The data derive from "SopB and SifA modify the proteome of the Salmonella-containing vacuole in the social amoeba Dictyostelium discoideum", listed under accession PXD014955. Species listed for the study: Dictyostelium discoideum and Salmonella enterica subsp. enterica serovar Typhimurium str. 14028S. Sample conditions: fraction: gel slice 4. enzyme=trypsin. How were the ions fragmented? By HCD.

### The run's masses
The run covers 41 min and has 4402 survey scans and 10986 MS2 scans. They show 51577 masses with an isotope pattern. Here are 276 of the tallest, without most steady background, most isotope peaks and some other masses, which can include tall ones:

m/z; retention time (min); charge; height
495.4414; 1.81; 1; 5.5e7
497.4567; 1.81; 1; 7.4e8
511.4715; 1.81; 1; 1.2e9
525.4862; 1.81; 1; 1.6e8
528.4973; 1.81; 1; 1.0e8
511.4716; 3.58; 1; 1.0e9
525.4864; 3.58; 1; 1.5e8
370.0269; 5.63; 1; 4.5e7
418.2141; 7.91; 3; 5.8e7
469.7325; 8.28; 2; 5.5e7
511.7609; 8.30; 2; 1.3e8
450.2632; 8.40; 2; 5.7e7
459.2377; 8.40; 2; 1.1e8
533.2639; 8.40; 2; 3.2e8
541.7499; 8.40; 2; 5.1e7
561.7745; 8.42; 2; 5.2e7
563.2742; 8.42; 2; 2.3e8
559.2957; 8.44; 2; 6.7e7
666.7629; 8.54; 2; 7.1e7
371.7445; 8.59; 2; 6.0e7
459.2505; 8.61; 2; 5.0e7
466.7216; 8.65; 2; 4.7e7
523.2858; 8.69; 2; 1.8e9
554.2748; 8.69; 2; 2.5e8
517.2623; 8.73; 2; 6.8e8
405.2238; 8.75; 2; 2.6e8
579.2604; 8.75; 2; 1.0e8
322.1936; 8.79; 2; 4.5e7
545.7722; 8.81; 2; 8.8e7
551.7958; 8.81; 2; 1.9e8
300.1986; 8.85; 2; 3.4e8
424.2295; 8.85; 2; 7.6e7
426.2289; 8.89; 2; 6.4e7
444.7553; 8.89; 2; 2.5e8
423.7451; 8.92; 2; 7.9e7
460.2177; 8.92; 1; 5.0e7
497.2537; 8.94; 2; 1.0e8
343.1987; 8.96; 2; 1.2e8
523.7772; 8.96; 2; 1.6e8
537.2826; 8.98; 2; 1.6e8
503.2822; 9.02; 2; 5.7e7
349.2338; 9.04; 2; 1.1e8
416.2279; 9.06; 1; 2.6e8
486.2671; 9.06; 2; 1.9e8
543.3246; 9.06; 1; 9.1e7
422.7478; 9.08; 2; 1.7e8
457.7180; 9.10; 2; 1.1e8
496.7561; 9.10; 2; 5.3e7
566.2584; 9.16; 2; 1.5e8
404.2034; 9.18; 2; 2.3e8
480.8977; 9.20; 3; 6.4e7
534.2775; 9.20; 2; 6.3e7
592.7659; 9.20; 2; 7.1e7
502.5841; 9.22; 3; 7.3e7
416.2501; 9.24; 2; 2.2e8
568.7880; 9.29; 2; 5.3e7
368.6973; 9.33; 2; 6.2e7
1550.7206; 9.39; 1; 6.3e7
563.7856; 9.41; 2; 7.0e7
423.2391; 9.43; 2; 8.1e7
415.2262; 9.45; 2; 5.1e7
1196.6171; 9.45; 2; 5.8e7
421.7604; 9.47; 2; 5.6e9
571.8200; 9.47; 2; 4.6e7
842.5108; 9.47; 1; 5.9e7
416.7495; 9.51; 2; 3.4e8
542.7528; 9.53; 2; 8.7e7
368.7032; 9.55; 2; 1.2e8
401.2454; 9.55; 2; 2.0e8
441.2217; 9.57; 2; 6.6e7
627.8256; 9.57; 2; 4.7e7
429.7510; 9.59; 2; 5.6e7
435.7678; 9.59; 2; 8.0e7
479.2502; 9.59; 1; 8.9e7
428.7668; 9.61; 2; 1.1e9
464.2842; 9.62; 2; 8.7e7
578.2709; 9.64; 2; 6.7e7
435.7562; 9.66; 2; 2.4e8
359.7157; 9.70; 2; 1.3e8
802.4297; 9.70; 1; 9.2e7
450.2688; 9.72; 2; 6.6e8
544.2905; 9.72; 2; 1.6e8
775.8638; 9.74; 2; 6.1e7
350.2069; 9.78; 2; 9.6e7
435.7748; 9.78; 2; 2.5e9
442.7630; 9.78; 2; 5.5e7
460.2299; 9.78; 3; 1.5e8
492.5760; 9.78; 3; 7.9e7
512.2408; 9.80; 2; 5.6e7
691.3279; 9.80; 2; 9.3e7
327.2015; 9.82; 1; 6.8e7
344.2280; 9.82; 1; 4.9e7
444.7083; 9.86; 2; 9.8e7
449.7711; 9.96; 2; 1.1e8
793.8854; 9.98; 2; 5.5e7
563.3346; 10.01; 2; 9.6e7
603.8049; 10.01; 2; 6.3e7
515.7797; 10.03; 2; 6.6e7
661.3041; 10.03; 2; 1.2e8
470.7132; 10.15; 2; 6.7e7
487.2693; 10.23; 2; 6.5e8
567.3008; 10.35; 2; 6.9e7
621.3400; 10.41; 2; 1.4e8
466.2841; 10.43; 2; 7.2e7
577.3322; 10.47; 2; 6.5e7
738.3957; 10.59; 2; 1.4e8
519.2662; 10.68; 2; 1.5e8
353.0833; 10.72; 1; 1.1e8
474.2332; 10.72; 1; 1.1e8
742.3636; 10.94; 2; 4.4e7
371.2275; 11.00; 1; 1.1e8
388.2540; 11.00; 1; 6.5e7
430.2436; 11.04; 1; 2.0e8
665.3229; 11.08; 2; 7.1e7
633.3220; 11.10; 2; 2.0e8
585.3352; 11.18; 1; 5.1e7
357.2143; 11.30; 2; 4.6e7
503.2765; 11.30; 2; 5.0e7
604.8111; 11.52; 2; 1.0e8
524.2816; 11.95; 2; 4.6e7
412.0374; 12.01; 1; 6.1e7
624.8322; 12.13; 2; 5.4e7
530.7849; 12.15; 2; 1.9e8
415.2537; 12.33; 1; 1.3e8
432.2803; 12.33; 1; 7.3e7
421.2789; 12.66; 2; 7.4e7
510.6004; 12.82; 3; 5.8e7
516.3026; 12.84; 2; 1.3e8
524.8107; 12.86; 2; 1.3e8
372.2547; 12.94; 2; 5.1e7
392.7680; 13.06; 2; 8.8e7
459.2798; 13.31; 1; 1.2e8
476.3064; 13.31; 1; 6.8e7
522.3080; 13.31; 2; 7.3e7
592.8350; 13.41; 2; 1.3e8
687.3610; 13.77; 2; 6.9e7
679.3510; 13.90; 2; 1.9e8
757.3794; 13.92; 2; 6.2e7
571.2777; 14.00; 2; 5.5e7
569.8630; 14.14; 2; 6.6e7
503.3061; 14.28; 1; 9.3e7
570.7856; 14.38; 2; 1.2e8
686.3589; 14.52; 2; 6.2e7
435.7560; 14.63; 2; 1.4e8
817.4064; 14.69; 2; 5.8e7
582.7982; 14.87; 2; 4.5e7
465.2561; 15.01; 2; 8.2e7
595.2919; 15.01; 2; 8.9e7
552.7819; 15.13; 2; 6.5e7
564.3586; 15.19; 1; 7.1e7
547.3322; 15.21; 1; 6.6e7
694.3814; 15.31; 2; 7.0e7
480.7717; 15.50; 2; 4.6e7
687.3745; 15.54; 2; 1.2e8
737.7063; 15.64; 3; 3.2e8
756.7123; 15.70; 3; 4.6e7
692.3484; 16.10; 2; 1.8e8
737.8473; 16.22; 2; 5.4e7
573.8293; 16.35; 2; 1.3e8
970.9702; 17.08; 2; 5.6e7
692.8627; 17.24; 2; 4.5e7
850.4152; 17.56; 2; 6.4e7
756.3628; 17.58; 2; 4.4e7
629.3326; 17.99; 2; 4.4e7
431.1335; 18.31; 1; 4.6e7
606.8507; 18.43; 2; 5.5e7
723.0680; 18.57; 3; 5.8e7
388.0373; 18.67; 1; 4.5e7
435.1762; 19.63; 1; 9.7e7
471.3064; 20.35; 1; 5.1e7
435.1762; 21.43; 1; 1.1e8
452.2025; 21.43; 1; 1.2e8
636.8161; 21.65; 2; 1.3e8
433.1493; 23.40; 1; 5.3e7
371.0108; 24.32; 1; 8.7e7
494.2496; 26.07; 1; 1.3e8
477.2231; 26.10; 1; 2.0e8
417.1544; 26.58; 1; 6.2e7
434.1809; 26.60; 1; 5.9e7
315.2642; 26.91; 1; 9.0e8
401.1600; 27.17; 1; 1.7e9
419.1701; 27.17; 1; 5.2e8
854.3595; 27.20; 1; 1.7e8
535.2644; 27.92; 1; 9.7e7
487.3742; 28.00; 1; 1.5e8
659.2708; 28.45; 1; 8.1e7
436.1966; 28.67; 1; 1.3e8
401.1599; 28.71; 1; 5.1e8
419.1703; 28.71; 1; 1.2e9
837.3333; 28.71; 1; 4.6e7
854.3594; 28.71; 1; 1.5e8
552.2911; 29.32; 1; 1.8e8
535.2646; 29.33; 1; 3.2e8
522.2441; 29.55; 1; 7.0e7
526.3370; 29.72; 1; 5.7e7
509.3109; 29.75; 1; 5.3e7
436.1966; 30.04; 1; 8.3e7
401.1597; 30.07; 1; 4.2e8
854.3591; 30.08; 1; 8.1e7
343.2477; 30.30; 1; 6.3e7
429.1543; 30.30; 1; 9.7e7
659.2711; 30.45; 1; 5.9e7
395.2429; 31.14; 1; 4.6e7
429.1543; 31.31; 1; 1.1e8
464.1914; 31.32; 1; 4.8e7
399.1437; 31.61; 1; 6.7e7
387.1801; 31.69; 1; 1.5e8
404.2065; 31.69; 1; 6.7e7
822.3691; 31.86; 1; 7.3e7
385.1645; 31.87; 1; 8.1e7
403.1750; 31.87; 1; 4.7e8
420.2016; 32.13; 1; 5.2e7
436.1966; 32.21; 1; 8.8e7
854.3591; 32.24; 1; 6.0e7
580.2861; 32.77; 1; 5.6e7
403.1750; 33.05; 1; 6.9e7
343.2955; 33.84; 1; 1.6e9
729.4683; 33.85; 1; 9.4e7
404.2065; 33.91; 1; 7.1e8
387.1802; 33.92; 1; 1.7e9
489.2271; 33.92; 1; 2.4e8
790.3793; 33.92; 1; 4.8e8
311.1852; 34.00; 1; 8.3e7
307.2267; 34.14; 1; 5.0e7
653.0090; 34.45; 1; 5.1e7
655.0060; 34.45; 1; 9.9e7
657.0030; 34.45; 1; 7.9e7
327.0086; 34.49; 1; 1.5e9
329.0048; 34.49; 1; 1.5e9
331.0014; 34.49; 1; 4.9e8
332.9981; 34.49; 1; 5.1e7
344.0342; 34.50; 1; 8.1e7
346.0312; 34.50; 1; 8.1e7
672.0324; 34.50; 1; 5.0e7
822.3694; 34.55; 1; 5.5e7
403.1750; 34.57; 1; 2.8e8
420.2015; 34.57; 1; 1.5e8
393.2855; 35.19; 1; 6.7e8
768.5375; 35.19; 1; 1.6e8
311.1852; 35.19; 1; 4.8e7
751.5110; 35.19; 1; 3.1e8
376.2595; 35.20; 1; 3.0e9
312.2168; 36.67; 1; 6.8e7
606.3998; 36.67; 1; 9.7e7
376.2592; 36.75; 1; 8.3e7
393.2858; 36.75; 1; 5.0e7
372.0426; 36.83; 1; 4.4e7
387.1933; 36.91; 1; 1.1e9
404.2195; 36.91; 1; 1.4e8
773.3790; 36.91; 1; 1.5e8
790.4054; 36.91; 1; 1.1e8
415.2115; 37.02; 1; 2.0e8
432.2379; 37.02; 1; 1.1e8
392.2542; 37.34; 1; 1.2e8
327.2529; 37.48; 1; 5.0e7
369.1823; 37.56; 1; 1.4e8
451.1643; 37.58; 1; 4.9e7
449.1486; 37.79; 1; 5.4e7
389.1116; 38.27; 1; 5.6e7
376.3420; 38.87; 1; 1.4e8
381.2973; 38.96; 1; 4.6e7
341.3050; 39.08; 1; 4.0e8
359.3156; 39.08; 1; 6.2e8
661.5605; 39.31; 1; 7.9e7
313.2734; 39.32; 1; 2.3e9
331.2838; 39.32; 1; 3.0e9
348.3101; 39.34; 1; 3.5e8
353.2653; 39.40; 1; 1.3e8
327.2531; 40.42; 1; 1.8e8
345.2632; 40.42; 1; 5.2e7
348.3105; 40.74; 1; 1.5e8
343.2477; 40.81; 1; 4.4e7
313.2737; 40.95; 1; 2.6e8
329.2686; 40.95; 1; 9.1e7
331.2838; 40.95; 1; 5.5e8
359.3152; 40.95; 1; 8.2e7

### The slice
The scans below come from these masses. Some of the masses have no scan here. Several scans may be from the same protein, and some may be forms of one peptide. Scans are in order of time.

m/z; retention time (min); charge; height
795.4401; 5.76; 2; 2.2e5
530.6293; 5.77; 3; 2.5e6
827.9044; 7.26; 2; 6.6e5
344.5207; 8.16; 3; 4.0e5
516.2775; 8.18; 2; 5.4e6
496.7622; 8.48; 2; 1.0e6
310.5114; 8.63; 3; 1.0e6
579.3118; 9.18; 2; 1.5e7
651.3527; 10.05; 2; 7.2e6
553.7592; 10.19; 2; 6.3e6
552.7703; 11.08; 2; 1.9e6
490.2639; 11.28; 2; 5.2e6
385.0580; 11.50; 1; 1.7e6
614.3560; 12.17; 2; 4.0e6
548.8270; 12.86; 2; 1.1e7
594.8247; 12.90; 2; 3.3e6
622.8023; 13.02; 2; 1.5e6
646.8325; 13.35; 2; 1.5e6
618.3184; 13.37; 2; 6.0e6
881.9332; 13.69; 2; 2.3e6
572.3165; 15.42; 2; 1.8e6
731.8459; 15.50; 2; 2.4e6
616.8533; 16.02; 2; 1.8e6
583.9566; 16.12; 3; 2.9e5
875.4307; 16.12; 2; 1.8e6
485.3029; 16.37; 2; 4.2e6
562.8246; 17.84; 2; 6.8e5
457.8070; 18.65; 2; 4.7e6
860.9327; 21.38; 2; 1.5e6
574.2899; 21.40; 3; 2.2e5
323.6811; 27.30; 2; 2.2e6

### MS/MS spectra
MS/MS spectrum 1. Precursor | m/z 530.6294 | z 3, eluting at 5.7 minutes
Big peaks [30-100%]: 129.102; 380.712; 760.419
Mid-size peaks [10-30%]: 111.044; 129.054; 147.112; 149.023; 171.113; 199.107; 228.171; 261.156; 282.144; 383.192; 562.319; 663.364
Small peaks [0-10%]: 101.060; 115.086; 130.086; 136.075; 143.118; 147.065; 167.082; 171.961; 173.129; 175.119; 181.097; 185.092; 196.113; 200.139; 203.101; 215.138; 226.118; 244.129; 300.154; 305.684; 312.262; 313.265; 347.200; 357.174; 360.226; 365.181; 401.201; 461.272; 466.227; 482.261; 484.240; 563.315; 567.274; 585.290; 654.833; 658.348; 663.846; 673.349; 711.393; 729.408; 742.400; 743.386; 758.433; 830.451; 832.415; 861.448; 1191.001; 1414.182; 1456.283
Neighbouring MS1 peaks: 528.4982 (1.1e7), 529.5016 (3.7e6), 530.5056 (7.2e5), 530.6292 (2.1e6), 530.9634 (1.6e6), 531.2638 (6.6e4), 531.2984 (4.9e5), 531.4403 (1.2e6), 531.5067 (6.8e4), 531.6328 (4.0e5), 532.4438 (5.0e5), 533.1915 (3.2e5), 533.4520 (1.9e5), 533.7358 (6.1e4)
Matched peaks: 147.112 (y1 +K), 261.156 (y2 +N), 360.226 (y3 +V), 461.272 (y4 +T), 562.319 (y5 +T), 663.364 (y6 +T), 760.419 (y7 +P), 380.712 (y7 2+), 228.171 (b2 +VK), 729.408 (b7), 830.451 (b8 +T), 129.102 (y1-H2O), 130.086 (y1-NH3), 244.129 (y2-NH3), 742.400 (y7-H2O), 743.386 (y7-NH3), 673.349 (y13-NH3 2+), 305.684 (b6-H2O 2+), 282.144 (PTT-H2O internal), 300.154 (PTT internal), 401.201 (PTTT internal)
Plausible peptides:
- VKPTTTTTPTTTVNK (99%)

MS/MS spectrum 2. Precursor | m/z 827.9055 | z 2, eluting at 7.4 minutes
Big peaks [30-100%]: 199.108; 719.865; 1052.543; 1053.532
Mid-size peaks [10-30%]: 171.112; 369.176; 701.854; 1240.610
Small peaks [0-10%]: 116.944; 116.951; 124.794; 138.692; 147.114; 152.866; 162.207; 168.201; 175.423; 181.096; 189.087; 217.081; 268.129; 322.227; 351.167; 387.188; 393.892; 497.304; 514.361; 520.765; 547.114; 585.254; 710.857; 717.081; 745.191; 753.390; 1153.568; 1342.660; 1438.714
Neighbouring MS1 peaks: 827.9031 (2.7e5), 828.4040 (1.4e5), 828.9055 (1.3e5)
Matched peaks: 147.114 (y1 +K), 753.390 (y7), 1052.543 (y10 +PTT), 1240.610 (y12 +ST), 1438.714 (y14 +PT), 719.865 (y14 2+), 217.081 (b2 +SE), 710.857 (y14-H2O 2+), 585.254 (b6-H2O), 189.087 (a2), 171.112 (PT-CO internal), 181.096 (PT-H2O internal), 199.108 (PT internal), 387.188 (PTST internal)
Plausible peptides:
- SEPTSTPTTTTTTTTK (80%)

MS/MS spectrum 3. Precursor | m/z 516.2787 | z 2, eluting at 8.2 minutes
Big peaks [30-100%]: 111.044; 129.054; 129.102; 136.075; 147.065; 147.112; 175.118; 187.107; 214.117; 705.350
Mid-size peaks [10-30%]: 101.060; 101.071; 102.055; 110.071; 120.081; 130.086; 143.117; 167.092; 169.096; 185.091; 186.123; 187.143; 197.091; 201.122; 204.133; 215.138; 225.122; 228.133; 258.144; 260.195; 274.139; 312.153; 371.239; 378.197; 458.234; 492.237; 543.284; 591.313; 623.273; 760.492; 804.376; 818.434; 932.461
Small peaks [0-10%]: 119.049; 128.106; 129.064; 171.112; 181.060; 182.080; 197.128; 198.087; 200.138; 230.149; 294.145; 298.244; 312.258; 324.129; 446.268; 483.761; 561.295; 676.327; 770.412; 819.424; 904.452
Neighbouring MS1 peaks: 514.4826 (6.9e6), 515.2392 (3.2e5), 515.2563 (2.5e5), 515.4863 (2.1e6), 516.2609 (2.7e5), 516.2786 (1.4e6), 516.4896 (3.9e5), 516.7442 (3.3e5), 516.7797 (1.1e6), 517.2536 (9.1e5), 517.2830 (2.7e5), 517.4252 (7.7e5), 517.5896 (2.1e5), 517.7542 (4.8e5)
Matched peaks: 147.112 (y1 +K), 204.133 (y2 +G), 378.197 (y4 +SS), 492.237 (y5 +N), 591.313 (y6 +V), 705.350 (y7 +N), 818.434 (y8 +L), 214.117 (b2 +VN), 129.102 (y1-H2O), 130.086 (y1-NH3), 187.107 (y2-NH3), 274.139 (y3-NH3), 197.091 (b2-NH3), 186.123 (a2)
Plausible peptides:
- VNLNVNSSGK (99%)

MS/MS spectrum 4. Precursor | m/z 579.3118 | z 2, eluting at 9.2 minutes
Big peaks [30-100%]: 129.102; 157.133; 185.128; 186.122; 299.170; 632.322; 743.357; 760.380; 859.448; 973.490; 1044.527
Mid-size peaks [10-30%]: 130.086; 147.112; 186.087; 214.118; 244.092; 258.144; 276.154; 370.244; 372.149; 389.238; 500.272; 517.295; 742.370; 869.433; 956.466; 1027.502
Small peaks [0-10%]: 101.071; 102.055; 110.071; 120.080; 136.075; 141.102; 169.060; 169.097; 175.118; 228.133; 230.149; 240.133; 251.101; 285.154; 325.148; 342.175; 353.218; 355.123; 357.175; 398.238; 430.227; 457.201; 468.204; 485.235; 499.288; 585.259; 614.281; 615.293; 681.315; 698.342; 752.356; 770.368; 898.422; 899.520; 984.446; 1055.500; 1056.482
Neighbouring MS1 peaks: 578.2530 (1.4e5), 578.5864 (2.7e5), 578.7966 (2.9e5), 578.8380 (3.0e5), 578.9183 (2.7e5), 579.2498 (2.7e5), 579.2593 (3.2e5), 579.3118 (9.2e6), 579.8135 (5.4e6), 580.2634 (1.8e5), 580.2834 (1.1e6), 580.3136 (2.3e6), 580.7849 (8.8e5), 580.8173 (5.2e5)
Matched peaks: 147.112 (y1 +K), 276.154 (y2 +E), 389.238 (y3 +L), 517.295 (y4 +Q), 632.322 (y5 +D), 760.380 (y6 +Q), 859.448 (y7 +V), 430.227 (y7 2+), 973.490 (y8 +N), 1044.527 (y9 +A), 185.128 (b2 +IA), 299.170 (b3 +N), 398.238 (b4 +V), 129.102 (y1-H2O), 130.086 (y1-NH3), 258.144 (y2-H2O), 499.288 (y4-H2O), 500.272 (y4-NH3), 615.293 (y5-NH3), 742.370 (y6-H2O), 743.357 (y6-NH3), 956.466 (y8-NH3), 1027.502 (y9-NH3), 752.356 (b7-NH3), 157.133 (a2), 370.244 (a4), 186.087 (AN internal), 186.122 (NV-CO internal), 214.118 (NV internal), 228.133 (VQ internal), 244.092 (QD internal), 285.154 (ANV internal), 342.175 (NVQ internal), 357.175 (DQL internal), 372.149 (QDQ internal), 457.201 (NVQD internal), 485.235 (QDQL internal), 101.071 (immonium Q), 102.055 (immonium E)
Plausible peptides:
- IANVQDQLEK (99%)

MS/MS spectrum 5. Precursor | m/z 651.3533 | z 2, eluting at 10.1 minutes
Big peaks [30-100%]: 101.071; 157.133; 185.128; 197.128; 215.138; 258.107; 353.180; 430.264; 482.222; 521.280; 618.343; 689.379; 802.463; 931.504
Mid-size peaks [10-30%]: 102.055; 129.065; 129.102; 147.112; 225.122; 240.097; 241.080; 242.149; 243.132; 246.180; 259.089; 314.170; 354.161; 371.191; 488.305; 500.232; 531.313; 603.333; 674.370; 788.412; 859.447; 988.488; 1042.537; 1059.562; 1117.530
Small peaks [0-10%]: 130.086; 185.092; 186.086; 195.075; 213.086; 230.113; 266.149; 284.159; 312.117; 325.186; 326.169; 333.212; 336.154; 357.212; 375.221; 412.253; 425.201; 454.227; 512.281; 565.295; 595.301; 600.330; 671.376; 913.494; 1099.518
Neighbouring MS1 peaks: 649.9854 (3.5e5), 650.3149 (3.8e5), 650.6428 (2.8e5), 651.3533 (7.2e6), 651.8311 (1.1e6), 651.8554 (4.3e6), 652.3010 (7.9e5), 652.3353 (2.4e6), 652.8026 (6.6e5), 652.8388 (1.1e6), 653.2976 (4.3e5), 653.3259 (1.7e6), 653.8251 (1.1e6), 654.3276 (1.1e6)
Matched peaks: 147.112 (y1 +K), 246.180 (y2 +V), 333.212 (y3 +S), 430.264 (y4 +P), 531.313 (y5 +T), 618.343 (y6 +S), 689.379 (y7 +A), 802.463 (y8 +L), 931.504 (y9 +E), 1059.562 (y10 +Q), 243.132 (b2 +EI), 371.191 (b3 +Q), 500.232 (b4 +E), 129.102 (y1-H2O), 130.086 (y1-NH3), 412.253 (y4-H2O), 600.330 (y6-H2O), 913.494 (y9-H2O), 1042.537 (y10-NH3), 521.280 (y10-H2O 2+), 225.122 (b2-H2O), 353.180 (b3-H2O), 354.161 (b3-NH3), 482.222 (b4-H2O), 595.301 (b5-H2O), 102.055 (a1), 215.138 (a2), 157.133 (LA-CO internal), 185.092 (PS internal), 185.128 (LA internal), 230.113 (QE-CO internal), 240.097 (QE-H2O internal), 242.149 (IQ internal), 258.107 (QE internal), 266.149 (PSV-H2O internal), 284.159 (PSV internal), 314.170 (ELA internal), 101.071 (immonium Q)
Plausible peptides:
- EIQELASTPSVK (99%)

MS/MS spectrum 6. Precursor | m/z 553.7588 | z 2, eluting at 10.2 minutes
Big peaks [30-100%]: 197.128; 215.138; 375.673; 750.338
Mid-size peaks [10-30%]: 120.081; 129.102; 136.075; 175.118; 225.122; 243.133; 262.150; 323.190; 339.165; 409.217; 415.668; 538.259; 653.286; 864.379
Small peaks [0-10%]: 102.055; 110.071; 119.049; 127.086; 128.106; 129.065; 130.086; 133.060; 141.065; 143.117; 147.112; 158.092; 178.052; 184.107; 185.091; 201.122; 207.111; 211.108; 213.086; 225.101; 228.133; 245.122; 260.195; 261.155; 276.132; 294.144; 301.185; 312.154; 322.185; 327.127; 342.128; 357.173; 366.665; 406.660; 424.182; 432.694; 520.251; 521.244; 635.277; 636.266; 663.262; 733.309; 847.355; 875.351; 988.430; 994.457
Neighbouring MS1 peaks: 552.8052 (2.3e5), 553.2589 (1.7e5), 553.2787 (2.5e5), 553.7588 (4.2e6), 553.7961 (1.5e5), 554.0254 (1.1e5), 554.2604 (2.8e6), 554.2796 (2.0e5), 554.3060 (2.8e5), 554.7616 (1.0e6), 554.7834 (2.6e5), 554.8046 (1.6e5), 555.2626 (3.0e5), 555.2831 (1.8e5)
Matched peaks: 175.118 (y1 +R), 262.150 (y2 +S), 409.217 (y3 +F), 538.259 (y4 +E), 653.286 (y5 +D), 750.338 (y6 +P), 375.673 (y6 2+), 864.379 (y7 +N), 432.694 (y7 2+), 243.133 (b2 +EL), 357.173 (b3 +N), 158.092 (y1-NH3), 245.122 (y2-NH3), 520.251 (y4-H2O), 635.277 (y5-H2O), 733.309 (y6-NH3), 366.665 (y6-H2O 2+), 847.355 (y7-NH3), 424.182 (y7-NH3 2+), 225.122 (b2-H2O), 339.165 (b3-H2O), 102.055 (a1), 215.138 (a2), 185.091 (PD-CO internal), 213.086 (PD internal), 228.133 (LN internal), 327.127 (NPD internal), 342.128 (PDE internal), 120.081 (immonium F)
Plausible peptides:
- ELNPDEFSR (99%)

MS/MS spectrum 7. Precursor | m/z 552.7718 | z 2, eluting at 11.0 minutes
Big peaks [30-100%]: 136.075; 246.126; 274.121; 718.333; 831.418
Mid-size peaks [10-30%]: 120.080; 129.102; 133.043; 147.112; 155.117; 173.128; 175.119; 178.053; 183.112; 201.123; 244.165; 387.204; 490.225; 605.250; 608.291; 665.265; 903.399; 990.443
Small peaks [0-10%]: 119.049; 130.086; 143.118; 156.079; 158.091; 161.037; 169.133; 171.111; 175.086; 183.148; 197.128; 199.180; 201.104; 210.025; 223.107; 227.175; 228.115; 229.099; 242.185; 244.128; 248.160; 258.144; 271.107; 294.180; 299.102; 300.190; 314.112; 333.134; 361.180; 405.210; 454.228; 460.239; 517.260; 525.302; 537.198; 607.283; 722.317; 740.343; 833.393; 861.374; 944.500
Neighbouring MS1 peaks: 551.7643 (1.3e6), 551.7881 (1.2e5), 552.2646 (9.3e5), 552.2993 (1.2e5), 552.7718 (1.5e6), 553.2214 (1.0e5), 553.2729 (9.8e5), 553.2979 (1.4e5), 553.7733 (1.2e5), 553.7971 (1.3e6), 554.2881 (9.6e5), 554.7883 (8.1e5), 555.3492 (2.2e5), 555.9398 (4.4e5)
Matched peaks: 175.119 (y1 +R), 361.180 (y3 +AD), 490.225 (y4 +E), 605.250 (y5 +D), 718.333 (y6 +I), 831.418 (y7 +I), 944.500 (y8 +L), 274.121 (b2 +C(cam)L), 387.204 (b3 +I), 158.091 (y1-NH3), 133.043 (a1), 246.126 (a2), 199.180 (LI-CO internal), 227.175 (LI internal)
Plausible peptides:
- C(cam)LIIDEADR (99%)

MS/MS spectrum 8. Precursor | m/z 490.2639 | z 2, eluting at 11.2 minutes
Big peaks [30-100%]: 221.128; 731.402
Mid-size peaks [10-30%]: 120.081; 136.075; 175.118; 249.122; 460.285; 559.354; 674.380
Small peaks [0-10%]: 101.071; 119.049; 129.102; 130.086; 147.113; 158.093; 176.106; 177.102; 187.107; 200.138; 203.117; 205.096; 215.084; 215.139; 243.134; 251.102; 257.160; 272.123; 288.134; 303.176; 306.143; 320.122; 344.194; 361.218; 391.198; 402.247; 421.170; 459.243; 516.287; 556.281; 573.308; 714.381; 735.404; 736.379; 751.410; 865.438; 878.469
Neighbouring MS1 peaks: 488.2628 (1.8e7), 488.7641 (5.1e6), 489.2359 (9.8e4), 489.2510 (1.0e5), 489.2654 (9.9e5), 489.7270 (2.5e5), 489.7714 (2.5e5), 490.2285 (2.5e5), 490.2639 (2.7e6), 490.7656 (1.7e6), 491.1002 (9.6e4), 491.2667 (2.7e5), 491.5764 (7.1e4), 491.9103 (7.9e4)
Matched peaks: 175.118 (y1 +R), 361.218 (y3 +SV), 460.285 (y4 +V), 559.354 (y5 +V), 674.380 (y6 +D), 731.402 (y7 +G), 878.469 (y8 +F), 249.122 (b2 +TF), 306.143 (b3 +G), 421.170 (b4 +D), 158.093 (y1-NH3), 257.160 (y2-NH3), 344.194 (y3-NH3), 714.381 (y7-NH3), 288.134 (b3-H2O), 221.128 (a2), 177.102 (FG-CO internal), 187.107 (VS internal), 205.096 (FG internal), 272.123 (GDV internal), 320.122 (FGD internal), 120.081 (immonium F)
Plausible peptides:
- TFGDVVSVR (99%)

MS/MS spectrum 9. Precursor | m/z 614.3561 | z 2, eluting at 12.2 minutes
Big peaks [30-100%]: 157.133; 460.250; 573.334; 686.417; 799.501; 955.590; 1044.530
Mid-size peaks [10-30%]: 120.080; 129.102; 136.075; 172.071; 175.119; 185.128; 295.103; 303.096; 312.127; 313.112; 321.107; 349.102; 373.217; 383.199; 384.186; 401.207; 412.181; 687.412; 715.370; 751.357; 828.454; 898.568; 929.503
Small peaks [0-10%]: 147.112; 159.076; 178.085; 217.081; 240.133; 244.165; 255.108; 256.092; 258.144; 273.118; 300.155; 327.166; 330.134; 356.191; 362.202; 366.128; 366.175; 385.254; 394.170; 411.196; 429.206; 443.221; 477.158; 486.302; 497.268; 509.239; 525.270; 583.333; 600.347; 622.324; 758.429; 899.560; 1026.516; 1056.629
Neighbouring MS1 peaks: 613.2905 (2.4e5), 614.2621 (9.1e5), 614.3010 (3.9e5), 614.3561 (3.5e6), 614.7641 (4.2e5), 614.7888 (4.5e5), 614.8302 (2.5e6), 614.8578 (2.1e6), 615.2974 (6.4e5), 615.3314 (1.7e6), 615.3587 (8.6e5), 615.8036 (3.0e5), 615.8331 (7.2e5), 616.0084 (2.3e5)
Matched peaks: 175.119 (y1 +R), 373.217 (y3 +PT), 460.250 (y4 +S), 573.334 (y5 +I), 686.417 (y6 +I), 799.501 (y7 +I), 898.568 (y8 +V), 955.590 (y9 +G), 1056.629 (y10 +T), 172.071 (b2 +NG), 273.118 (b3 +T), 429.206 (b5 +GV), 356.191 (y3-NH3), 443.221 (y4-NH3), 255.108 (b3-H2O), 256.092 (b3-NH3), 312.127 (b4-H2O), 313.112 (b4-NH3), 411.196 (b5-H2O), 412.181 (b5-NH3), 525.270 (b6-NH3), 159.076 (GT internal), 240.133 (TGV-H2O internal), 258.144 (TGV internal)
Plausible peptides:
- NGTGVIIISPTR (99%)

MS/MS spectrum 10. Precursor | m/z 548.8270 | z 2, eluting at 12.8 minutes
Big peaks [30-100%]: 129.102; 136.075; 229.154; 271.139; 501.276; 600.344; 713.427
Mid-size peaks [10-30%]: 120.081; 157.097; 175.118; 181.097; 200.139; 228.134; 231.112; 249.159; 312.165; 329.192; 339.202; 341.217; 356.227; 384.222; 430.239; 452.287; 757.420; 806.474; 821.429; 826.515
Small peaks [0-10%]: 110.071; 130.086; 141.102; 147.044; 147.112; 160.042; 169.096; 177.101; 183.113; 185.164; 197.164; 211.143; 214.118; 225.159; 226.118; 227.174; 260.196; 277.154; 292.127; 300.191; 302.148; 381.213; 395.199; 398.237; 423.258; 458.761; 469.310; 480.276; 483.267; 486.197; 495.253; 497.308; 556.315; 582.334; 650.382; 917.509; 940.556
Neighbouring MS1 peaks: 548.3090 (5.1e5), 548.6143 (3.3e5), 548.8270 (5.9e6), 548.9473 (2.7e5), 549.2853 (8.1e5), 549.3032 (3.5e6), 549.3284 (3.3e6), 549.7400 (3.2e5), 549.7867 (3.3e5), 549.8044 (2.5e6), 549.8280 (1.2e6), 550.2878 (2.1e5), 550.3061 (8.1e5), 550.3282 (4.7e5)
Matched peaks: 175.118 (y1 +R), 329.192 (y3 +PG), 430.239 (y4 +T), 501.276 (y5 +A), 600.344 (y6 +V), 713.427 (y7 +L), 826.515 (y8 +L), 940.556 (y9 +N), 157.097 (b2 +GV), 271.139 (b3 +N), 384.222 (b4 +L), 497.308 (b5 +L), 312.165 (y3-NH3), 483.267 (y5-H2O), 582.334 (y6-H2O), 480.276 (b5-NH3), 650.382 (b7-NH3), 129.102 (a2), 356.227 (a4), 469.310 (a5), 200.139 (NL-CO internal), 214.118 (VN internal), 227.174 (LL internal), 228.134 (NL internal), 341.217 (NLL internal)
Plausible peptides:
- GVNLLVATPGR (99%)

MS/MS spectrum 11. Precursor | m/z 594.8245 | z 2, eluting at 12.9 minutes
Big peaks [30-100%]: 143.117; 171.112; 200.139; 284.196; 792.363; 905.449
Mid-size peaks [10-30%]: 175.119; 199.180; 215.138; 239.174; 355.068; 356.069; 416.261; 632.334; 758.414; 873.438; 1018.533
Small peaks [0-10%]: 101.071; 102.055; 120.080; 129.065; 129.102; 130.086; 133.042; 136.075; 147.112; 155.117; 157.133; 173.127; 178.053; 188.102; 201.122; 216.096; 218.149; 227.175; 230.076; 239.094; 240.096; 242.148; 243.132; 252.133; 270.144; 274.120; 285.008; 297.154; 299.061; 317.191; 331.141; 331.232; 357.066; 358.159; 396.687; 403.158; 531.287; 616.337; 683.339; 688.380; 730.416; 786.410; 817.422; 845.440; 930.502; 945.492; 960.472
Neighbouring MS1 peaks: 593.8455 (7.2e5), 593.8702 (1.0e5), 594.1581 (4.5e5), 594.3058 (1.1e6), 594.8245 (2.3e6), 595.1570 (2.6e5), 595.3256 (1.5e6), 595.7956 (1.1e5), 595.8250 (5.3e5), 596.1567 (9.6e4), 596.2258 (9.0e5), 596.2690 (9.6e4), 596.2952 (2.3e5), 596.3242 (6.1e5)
Matched peaks: 175.119 (y1 +R), 317.191 (y3 +AA), 416.261 (y4 +V), 531.287 (y5 +D), 632.334 (y6 +T), 792.363 (y7 +C(cam)), 396.687 (y7 2+), 905.449 (y8 +I), 1018.533 (y9 +L), 171.112 (b2 +GI), 284.196 (b3 +L), 143.117 (a2), 199.180 (IL-CO internal), 227.175 (IL internal), 242.148 (VAA internal), 274.120 (IC(cam) internal), 133.042 (immonium C(cam))
Plausible peptides:
- GILIC(cam)TDVAAR (99%)

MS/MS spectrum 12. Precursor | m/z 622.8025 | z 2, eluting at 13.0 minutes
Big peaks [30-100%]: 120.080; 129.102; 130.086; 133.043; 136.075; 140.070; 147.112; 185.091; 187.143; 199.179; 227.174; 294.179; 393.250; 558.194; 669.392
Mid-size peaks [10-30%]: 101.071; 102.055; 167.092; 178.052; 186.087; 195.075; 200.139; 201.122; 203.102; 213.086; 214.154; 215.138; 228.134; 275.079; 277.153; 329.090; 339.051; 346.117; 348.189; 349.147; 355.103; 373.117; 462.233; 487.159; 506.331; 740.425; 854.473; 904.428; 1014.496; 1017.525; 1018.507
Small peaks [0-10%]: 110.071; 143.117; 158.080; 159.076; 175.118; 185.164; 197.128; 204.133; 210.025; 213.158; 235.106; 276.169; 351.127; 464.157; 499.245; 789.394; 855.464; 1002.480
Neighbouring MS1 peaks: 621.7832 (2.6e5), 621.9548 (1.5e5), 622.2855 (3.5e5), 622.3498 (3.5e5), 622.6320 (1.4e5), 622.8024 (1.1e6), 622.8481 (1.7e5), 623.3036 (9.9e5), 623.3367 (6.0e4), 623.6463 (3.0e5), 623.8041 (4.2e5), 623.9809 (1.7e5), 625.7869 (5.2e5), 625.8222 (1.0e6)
Matched peaks: 147.112 (y1 +K), 294.179 (y2 +F), 393.250 (y3 +V), 506.331 (y4 +I), 669.392 (y5 +Y), 740.425 (y6 +A), 854.473 (y7 +N), 1014.496 (y8 +C(cam)), 129.102 (y1-H2O), 130.086 (y1-NH3), 276.169 (y2-H2O), 277.153 (y2-NH3), 499.245 (y8-NH3 2+), 213.086 (b2-H2O), 373.117 (b3-H2O), 487.159 (b4-H2O), 558.194 (b5-H2O), 102.055 (a1), 203.102 (a2), 185.164 (IV-CO internal), 186.087 (NA internal), 213.158 (IV internal), 235.106 (AY internal), 275.079 (C(cam)N internal), 346.117 (C(cam)NA internal), 348.189 (AYI internal), 349.147 (NAY internal), 462.233 (NAYI internal), 120.080 (immonium F), 133.043 (immonium C(cam)), 136.075 (immonium Y)
Plausible peptides:
- ETC(cam)NAYIVFK (99%)

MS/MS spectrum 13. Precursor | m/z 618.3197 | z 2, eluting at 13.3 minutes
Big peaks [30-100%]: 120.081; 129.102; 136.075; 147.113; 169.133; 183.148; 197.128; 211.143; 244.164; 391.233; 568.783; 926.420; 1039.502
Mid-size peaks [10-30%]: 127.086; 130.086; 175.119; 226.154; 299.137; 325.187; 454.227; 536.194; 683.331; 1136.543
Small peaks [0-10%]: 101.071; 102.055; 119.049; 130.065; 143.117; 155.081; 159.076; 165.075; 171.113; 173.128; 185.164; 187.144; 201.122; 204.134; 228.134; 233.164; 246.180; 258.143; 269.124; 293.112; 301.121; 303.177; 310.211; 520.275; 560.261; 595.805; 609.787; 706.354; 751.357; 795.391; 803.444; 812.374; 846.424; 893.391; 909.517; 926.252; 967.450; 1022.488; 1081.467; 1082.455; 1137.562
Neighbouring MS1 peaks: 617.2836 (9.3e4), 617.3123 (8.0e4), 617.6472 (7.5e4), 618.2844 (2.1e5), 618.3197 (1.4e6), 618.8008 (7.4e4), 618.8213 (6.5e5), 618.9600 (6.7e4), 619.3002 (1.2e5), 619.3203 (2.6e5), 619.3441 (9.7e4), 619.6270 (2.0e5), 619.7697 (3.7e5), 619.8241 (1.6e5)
Matched peaks: 147.113 (y1 +K), 244.164 (y2 +P), 391.233 (y3 +F), 520.275 (y4 +E), 683.331 (y5 +Y), 812.374 (y6 +E), 926.420 (y7 +N), 1039.502 (y8 +L), 1136.543 (y9 +P), 568.783 (y9 2+), 197.128 (b2 +VP), 310.211 (b3 +L), 129.102 (y1-H2O), 130.086 (y1-NH3), 226.154 (y2-H2O), 1022.488 (y8-NH3), 560.261 (y9-NH3 2+), 169.133 (a2), 183.148 (PL-CO internal), 211.143 (PL internal), 228.134 (LN internal), 293.112 (EY internal), 325.187 (PLN internal), 454.227 (PLNE internal), 536.194 (NEYE internal), 102.055 (immonium E), 120.081 (immonium F), 136.075 (immonium Y)
Plausible peptides:
- VPLNEYEFPK (99%)

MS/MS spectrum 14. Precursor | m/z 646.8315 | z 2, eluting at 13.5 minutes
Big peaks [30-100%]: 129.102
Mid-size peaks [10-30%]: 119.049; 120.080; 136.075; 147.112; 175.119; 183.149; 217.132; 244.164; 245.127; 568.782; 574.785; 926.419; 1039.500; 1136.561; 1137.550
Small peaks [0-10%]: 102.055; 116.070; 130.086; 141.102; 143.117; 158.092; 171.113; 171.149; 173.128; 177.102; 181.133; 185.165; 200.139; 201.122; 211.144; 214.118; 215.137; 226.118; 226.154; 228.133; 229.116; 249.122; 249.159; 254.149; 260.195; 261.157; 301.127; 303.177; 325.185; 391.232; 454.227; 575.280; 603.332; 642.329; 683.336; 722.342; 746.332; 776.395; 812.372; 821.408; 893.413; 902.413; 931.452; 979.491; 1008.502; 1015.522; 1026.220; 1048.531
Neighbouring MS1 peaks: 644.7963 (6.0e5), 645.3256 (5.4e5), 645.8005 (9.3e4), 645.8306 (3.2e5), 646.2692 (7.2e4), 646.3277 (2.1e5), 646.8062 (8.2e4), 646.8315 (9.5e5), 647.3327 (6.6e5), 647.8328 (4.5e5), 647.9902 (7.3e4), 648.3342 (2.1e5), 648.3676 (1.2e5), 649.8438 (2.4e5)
Compared with scan 13, this peptide measures about 57.02 Da heavier. Recurring here: that scan's y2, y3, y5, y6, y7, y8, y9 and y9 2+. Moved by the same mass: scan 13's b2 to 254.149.
Matched peaks: 147.112 (y1 +K), 244.164 (y2 +P), 391.232 (y3 +F), 683.336 (y5 +YE), 812.372 (y6 +E), 926.419 (y7 +N), 1039.500 (y8 +L), 1136.561 (y9 +P), 568.782 (y9 2+), 254.149 (b2 +(cam)-VP), 902.413 (b7), 130.086 (y1-NH3), 129.102 (a1), 226.154 (a2), 183.149 (PL-CO internal), 200.139 (LN-CO internal), 211.144 (PL internal), 217.132 (FP-CO internal), 228.133 (LN internal), 245.127 (FP internal), 325.185 (PLN internal), 454.227 (PLNE internal), 746.332 (PLNEYE internal), 102.055 (immonium E), 120.080 (immonium F), 136.075 (immonium Y)
Plausible peptides:
- (cam)-VPLNEYEFPK (85%)

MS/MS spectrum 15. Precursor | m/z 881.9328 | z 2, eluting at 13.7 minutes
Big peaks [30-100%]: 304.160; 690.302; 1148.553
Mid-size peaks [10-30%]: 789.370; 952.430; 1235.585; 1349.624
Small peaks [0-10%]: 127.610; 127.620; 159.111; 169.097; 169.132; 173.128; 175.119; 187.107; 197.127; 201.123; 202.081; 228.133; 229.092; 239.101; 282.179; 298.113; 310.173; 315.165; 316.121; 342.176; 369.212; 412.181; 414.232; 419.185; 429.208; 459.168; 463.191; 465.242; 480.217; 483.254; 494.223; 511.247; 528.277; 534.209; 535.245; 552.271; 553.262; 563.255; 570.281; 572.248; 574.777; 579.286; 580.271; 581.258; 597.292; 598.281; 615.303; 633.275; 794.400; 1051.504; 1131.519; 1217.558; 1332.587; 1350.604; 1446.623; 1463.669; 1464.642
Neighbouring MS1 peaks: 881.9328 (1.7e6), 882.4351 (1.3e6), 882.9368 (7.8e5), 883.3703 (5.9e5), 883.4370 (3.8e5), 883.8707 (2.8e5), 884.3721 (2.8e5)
Matched peaks: 175.119 (y1 +R), 304.160 (y2 +E), 419.185 (y3 +D), 534.209 (y4 +D), 633.275 (y5 +V), 690.302 (y6 +G), 789.370 (y7 +V), 952.430 (y8 +Y), 1051.504 (y9 +V), 1148.553 (y10 +P), 574.777 (y10 2+), 1235.585 (y11 +S), 1349.624 (y12 +N), 1463.669 (y13 +N), 187.107 (b2 +VS), 414.232 (b4 +LN), 528.277 (b5 +N), 615.303 (b6 +S), 1131.519 (y10-NH3), 1217.558 (y11-H2O), 1332.587 (y12-NH3), 169.097 (b2-H2O), 282.179 (b3-H2O), 511.247 (b5-NH3), 597.292 (b6-H2O), 598.281 (b6-NH3), 794.400 (b8-NH3), 159.111 (a2), 169.132 (PV-CO internal), 173.128 (SL-CO internal), 197.127 (PV internal), 201.123 (SL internal), 202.081 (NS internal), 228.133 (LN internal), 229.092 (NN internal), 298.113 (NNS-H2O internal), 315.165 (SLN internal), 316.121 (NNS internal), 342.176 (LNN internal), 429.208 (SLNN internal), 459.168 (VDDE internal)
Plausible peptides:
- VSLNNSPVYVGVDDER (99%)

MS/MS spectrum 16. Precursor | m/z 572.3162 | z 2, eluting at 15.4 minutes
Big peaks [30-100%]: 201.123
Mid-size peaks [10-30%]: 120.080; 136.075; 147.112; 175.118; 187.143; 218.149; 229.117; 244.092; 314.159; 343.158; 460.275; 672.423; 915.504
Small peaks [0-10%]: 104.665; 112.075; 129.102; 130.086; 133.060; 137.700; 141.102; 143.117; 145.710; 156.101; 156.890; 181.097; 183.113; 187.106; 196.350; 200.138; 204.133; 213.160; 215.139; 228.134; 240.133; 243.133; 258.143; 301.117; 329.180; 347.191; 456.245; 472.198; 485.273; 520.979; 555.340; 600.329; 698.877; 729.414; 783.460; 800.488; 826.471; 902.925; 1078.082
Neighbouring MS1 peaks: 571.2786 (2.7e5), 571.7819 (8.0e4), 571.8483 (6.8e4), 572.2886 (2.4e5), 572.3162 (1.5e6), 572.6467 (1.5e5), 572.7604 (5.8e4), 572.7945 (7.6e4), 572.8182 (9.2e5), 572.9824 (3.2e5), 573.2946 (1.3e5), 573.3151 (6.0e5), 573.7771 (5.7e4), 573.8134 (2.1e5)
Matched peaks: 147.112 (y1 +K), 218.149 (y2 +A), 347.191 (y3 +E), 460.275 (y4 +L), 672.423 (y6 +VI), 800.488 (y7 +Q), 915.504 (y8 +D), 229.117 (b2 +DI), 472.198 (b4 +DQ), 129.102 (y1-H2O), 130.086 (y1-NH3), 200.138 (y2-H2O), 329.180 (y3-H2O), 783.460 (y7-NH3), 201.123 (a2), 213.160 (VI internal), 215.139 (LE-CO internal), 228.134 (QV internal), 243.133 (LE internal), 244.092 (DQ internal), 343.158 (DQV internal), 456.245 (IDQV internal)
Plausible peptides:
- DIDQVILEAK (99%)

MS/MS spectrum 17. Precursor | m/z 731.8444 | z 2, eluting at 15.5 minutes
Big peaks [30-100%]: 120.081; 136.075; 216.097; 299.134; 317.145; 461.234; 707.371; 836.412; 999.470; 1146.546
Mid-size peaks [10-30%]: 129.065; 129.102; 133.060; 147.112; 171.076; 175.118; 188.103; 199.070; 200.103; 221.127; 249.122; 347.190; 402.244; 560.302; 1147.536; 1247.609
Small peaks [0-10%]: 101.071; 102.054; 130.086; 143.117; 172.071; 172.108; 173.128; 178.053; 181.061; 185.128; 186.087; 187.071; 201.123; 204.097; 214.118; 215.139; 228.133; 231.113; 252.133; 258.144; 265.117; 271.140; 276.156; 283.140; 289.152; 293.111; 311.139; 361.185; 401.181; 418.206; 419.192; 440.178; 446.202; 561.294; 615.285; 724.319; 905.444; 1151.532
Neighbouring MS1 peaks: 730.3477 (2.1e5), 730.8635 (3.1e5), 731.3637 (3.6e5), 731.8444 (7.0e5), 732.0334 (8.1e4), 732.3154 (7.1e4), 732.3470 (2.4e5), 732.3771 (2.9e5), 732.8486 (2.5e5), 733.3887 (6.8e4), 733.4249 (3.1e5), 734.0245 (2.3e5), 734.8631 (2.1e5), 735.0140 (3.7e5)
Matched peaks: 147.112 (y1 +K), 276.156 (y2 +E), 347.190 (y3 +A), 461.234 (y4 +N), 560.302 (y5 +V), 707.371 (y6 +F), 836.412 (y7 +E), 999.470 (y8 +Y), 1146.546 (y9 +F), 216.097 (b2 +TN), 317.145 (b3 +T), 129.102 (y1-H2O), 130.086 (y1-NH3), 258.144 (y2-H2O), 199.070 (b2-NH3), 299.134 (b3-H2O), 446.202 (b4-H2O), 188.103 (a2), 289.152 (a3), 186.087 (NA internal), 214.118 (VN internal), 221.127 (TF-CO internal), 231.113 (TF-H2O internal), 249.122 (TF internal), 265.117 (YE-CO internal), 293.111 (YE internal), 311.139 (FY internal), 361.185 (FVN internal), 440.178 (FYE internal), 102.054 (immonium E), 120.081 (immonium F), 136.075 (immonium Y)
Plausible peptides:
- TNTFYEFVNAEK (99%)

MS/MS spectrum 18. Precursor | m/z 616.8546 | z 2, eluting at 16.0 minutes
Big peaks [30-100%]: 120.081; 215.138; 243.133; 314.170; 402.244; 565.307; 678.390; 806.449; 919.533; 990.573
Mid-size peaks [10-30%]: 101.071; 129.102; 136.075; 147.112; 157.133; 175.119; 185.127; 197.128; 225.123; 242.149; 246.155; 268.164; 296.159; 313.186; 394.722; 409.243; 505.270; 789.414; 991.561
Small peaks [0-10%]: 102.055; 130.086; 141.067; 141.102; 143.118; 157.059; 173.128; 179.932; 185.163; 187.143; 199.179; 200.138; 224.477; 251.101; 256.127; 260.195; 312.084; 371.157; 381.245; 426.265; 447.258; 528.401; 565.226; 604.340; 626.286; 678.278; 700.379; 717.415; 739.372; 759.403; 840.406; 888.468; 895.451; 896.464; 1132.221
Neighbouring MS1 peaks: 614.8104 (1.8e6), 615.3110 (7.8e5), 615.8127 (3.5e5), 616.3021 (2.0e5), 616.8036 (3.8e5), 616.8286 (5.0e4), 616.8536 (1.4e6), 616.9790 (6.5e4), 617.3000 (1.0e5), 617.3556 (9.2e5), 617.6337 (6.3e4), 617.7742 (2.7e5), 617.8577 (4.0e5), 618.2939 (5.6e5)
Matched peaks: 175.119 (y1 +R), 246.155 (y2 +A), 402.244 (y4 +GV), 565.307 (y5 +Y), 678.390 (y6 +I), 806.449 (y7 +Q), 919.533 (y8 +L), 990.573 (y9 +A), 243.133 (b2 +EL), 314.170 (b3 +A), 789.414 (y7-NH3), 225.123 (b2-H2O), 296.159 (b3-H2O), 409.243 (b4-H2O), 102.055 (a1), 215.138 (a2), 157.133 (LA-CO internal), 185.127 (LA internal), 242.149 (LQ internal), 313.186 (ALQ internal), 101.071 (immonium Q), 136.075 (immonium Y)
Plausible peptides:
- ELALQIYGVAR (99%)

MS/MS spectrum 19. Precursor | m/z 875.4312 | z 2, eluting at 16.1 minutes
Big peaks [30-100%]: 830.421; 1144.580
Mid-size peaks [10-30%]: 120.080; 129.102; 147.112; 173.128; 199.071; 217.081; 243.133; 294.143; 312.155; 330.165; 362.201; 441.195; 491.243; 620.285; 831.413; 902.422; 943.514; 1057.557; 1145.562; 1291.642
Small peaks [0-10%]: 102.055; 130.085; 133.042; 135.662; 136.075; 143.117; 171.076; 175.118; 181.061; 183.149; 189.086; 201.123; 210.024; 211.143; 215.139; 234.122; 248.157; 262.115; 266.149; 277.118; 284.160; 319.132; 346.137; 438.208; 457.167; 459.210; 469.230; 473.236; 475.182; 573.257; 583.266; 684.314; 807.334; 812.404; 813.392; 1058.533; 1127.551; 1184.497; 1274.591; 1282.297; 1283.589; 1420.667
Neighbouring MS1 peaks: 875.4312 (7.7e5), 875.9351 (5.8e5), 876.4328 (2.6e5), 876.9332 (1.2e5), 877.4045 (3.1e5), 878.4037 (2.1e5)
Matched peaks: 147.112 (y1 +K), 248.157 (y2 +T), 362.201 (y3 +N), 491.243 (y4 +E), 620.285 (y5 +E), 830.421 (y7 +PI), 943.514 (y8 +L), 1057.557 (y9 +N), 1144.580 (y10 +S), 1291.642 (y11 +F), 217.081 (b2 +ES), 330.165 (b3 +I), 459.210 (b4 +E), 129.102 (y1-H2O), 130.085 (y1-NH3), 473.236 (y4-H2O), 812.404 (y7-H2O), 813.392 (y7-NH3), 1127.551 (y10-NH3), 199.071 (b2-H2O), 312.155 (b3-H2O), 441.195 (b4-H2O), 902.422 (b8-H2O), 102.055 (a1), 189.086 (a2), 173.128 (SI-CO internal), 183.149 (LP-CO internal), 201.123 (SI internal), 211.143 (LP internal), 215.139 (IE-CO internal), 243.133 (IE internal), 277.118 (EF internal), 469.230 (PIEE internal), 583.266 (PIEEN internal), 684.314 (PIEENT internal), 120.080 (immonium F)
Plausible peptides:
- ESIEFSNLPIEENTK (99%)

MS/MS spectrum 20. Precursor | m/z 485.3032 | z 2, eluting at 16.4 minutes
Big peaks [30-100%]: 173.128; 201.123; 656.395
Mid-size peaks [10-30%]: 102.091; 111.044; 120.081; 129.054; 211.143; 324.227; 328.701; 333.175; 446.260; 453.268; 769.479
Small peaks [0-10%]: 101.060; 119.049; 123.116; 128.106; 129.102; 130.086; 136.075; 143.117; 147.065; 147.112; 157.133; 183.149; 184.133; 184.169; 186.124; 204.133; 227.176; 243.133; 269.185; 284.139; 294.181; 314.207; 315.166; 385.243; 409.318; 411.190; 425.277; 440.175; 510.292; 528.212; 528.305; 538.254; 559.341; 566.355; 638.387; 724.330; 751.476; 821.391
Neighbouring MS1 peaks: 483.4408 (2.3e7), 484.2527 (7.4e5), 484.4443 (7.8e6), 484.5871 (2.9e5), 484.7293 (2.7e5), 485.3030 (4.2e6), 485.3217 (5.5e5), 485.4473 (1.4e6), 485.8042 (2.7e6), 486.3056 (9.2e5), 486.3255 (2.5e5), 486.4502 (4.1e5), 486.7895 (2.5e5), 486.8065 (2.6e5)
Matched peaks: 147.112 (y1 +K), 204.133 (y2 +G), 333.175 (y3 +E), 446.260 (y4 +L), 559.341 (y5 +L), 656.395 (y6 +P), 328.701 (y6 2+), 769.479 (y7 +L), 385.243 (y7 2+), 201.123 (b2 +SI), 314.207 (b3 +L), 129.102 (y1-H2O), 130.086 (y1-NH3), 186.124 (y2-H2O), 315.166 (y3-H2O), 638.387 (y6-H2O), 173.128 (a2), 183.149 (LP-CO internal), 211.143 (LP internal), 227.176 (IL internal), 243.133 (LE internal), 324.227 (ILP internal), 453.268 (PLLE internal), 510.292 (PLLEG internal)
Plausible peptides:
- SILPLLEGK (99%)

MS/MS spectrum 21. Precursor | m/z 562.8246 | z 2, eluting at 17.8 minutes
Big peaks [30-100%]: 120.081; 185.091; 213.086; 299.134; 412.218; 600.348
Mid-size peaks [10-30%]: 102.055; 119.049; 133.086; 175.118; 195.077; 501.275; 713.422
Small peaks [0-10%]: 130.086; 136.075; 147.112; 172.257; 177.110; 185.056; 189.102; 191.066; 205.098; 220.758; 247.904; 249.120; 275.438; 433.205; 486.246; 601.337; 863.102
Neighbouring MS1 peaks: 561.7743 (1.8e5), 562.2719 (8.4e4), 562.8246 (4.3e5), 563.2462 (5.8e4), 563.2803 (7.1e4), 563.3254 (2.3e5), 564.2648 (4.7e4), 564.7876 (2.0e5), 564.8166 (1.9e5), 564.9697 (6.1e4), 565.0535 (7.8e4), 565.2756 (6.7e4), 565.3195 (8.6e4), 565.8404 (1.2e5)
Compared with scan 10, the neutral mass is about 28.00 Da heavier. The peaks in common include scan 10's y1, y5, y6 and y7. Shifted by that mass: that scan's b2 to 185.091, b3 to 299.134, b4 to 412.218.
Matched peaks: 175.118 (y1 +R), 501.275 (y5), 600.348 (y6 +V), 713.422 (y7 +L), 185.091 (b2 +(fo)-GV), 299.134 (b3 +N), 412.218 (b4 +L)
Plausible peptides:
- (fo)-GVNLLVATPGR (85%)

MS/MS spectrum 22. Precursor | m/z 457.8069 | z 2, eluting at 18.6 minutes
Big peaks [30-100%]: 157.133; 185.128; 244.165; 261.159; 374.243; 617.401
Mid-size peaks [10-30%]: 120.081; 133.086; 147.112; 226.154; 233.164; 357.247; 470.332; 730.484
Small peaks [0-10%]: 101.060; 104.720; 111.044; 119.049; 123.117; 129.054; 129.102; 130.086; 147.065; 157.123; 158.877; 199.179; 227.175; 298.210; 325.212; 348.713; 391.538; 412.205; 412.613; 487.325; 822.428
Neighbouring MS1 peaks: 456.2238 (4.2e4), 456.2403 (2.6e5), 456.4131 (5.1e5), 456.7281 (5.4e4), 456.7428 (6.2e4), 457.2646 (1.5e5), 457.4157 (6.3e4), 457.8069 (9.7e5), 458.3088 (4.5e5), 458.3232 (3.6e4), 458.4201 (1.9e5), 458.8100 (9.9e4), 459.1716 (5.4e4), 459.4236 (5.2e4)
Matched peaks: 147.112 (y1 +K), 244.165 (y2 +P), 357.247 (y3 +L), 470.332 (y4 +L), 617.401 (y5 +F), 730.484 (y6 +L), 185.128 (b2 +AL), 298.210 (b3 +L), 129.102 (y1-H2O), 130.086 (y1-NH3), 226.154 (y2-H2O), 157.133 (a2), 199.179 (LL-CO internal), 227.175 (LL internal), 233.164 (LF-CO internal), 261.159 (LF internal), 374.243 (LLF internal), 487.325 (LLFL internal), 120.081 (immonium F)
Plausible peptides:
- ALLFLLPK (99%)

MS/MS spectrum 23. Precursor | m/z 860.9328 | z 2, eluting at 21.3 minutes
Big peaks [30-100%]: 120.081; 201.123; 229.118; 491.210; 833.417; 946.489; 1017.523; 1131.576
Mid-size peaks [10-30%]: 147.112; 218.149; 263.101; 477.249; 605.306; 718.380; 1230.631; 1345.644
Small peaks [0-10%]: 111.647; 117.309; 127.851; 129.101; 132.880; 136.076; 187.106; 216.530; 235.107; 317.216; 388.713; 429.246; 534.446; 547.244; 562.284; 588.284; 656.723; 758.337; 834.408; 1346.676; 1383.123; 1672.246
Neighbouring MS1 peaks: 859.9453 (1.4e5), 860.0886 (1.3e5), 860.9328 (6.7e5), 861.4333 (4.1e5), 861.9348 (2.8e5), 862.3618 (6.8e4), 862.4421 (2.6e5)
Matched peaks: 147.112 (y1 +K), 218.149 (y2 +A), 317.216 (y3 +V), 477.249 (y4 +C(cam)), 605.306 (y5 +Q), 718.380 (y6 +L), 833.417 (y7 +D), 946.489 (y8 +L), 1017.523 (y9 +A), 1131.576 (y10 +N), 1230.631 (y11 +V), 1345.644 (y12 +D), 229.118 (b2 +DI), 491.210 (b4 +FD), 129.101 (y1-H2O), 588.284 (y5-NH3), 758.337 (b7-NH3), 201.123 (a2), 235.107 (FD-CO internal), 263.101 (FD internal), 120.081 (immonium F)
Plausible peptides:
- DIFDVNALDLQC(cam)VAK (99%)

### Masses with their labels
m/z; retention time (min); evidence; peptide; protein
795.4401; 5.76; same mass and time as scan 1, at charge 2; VKPTTTTTPTTTVNK; ddx18
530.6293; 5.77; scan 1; VKPTTTTTPTTTVNK; ddx18
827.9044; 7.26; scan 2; SEPTSTPTTTTTTTTK (uncertain); RRM domain-containing protein (Q54GS2), if the peptide is right
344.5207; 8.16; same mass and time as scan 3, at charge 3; VNLNVNSSGK; ddx18
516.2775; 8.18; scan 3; VNLNVNSSGK; ddx18
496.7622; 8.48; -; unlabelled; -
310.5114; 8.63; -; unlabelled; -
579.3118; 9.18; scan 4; IANVQDQLEK; ddx18
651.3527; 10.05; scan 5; EIQELASTPSVK; ddx18
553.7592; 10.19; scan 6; ELNPDEFSR; RRM domain-containing protein (Q54GS2)
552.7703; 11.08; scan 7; C(cam)LIIDEADR; ddx18
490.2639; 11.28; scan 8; TFGDVVSVR; RRM domain-containing protein (Q54GS2)
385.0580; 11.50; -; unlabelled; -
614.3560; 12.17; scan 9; NGTGVIIISPTR; ddx18
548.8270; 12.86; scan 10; GVNLLVATPGR; ddx18
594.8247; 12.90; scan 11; GILIC(cam)TDVAAR; ddx18
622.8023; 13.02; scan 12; ETC(cam)NAYIVFK; RRM domain-containing protein (Q54GS2)
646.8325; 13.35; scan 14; (cam)-VPLNEYEFPK; ddx18
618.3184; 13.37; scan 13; VPLNEYEFPK; ddx18
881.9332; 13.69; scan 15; VSLNNSPVYVGVDDER; ddx18
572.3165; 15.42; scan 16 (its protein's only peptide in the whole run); DIDQVILEAK; S5 DRBM domain-containing protein (Q54CA5) (rests on one peptide)
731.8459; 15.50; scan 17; TNTFYEFVNAEK; ddx18
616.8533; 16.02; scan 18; ELALQIYGVAR; ddx18
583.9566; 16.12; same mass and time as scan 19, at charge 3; ESIEFSNLPIEENTK; ddx18
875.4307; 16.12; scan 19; ESIEFSNLPIEENTK; ddx18
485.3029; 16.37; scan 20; SILPLLEGK; ddx18
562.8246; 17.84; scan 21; (fo)-GVNLLVATPGR; ddx18
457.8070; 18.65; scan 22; ALLFLLPK; ddx18 (or a close relative)
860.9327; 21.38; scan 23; DIFDVNALDLQC(cam)VAK; ddx18
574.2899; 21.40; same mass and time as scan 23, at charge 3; DIFDVNALDLQC(cam)VAK; ddx18
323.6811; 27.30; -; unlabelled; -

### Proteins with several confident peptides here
- Scans 1, 3, 4, 5, 7, 9, 10, 11, 13, 14, 15, 17, 18, 19, 20, 21, 22 and 23: 16 peptides of Probable ATP-dependent RNA helicase ddx18 (ddx18, Q54S03). These scans cover residues 6-20, 46-57, 117-131, 149-157, 190-212, 241-251, 269-277, 317-332, 405-427, 466-473, 486-495, 498-507, 537-551 and 561-570 of its 602 residues. 1 of the peptides could also come from a close relative.
- Scans 6, 8 and 12: 3 peptides of RRM domain-containing protein (DDB_G0289941, Q54GS2). These scans cover residues 226-234, 315-324 and 385-393 of its 481 residues. Scan 2 may belong here too.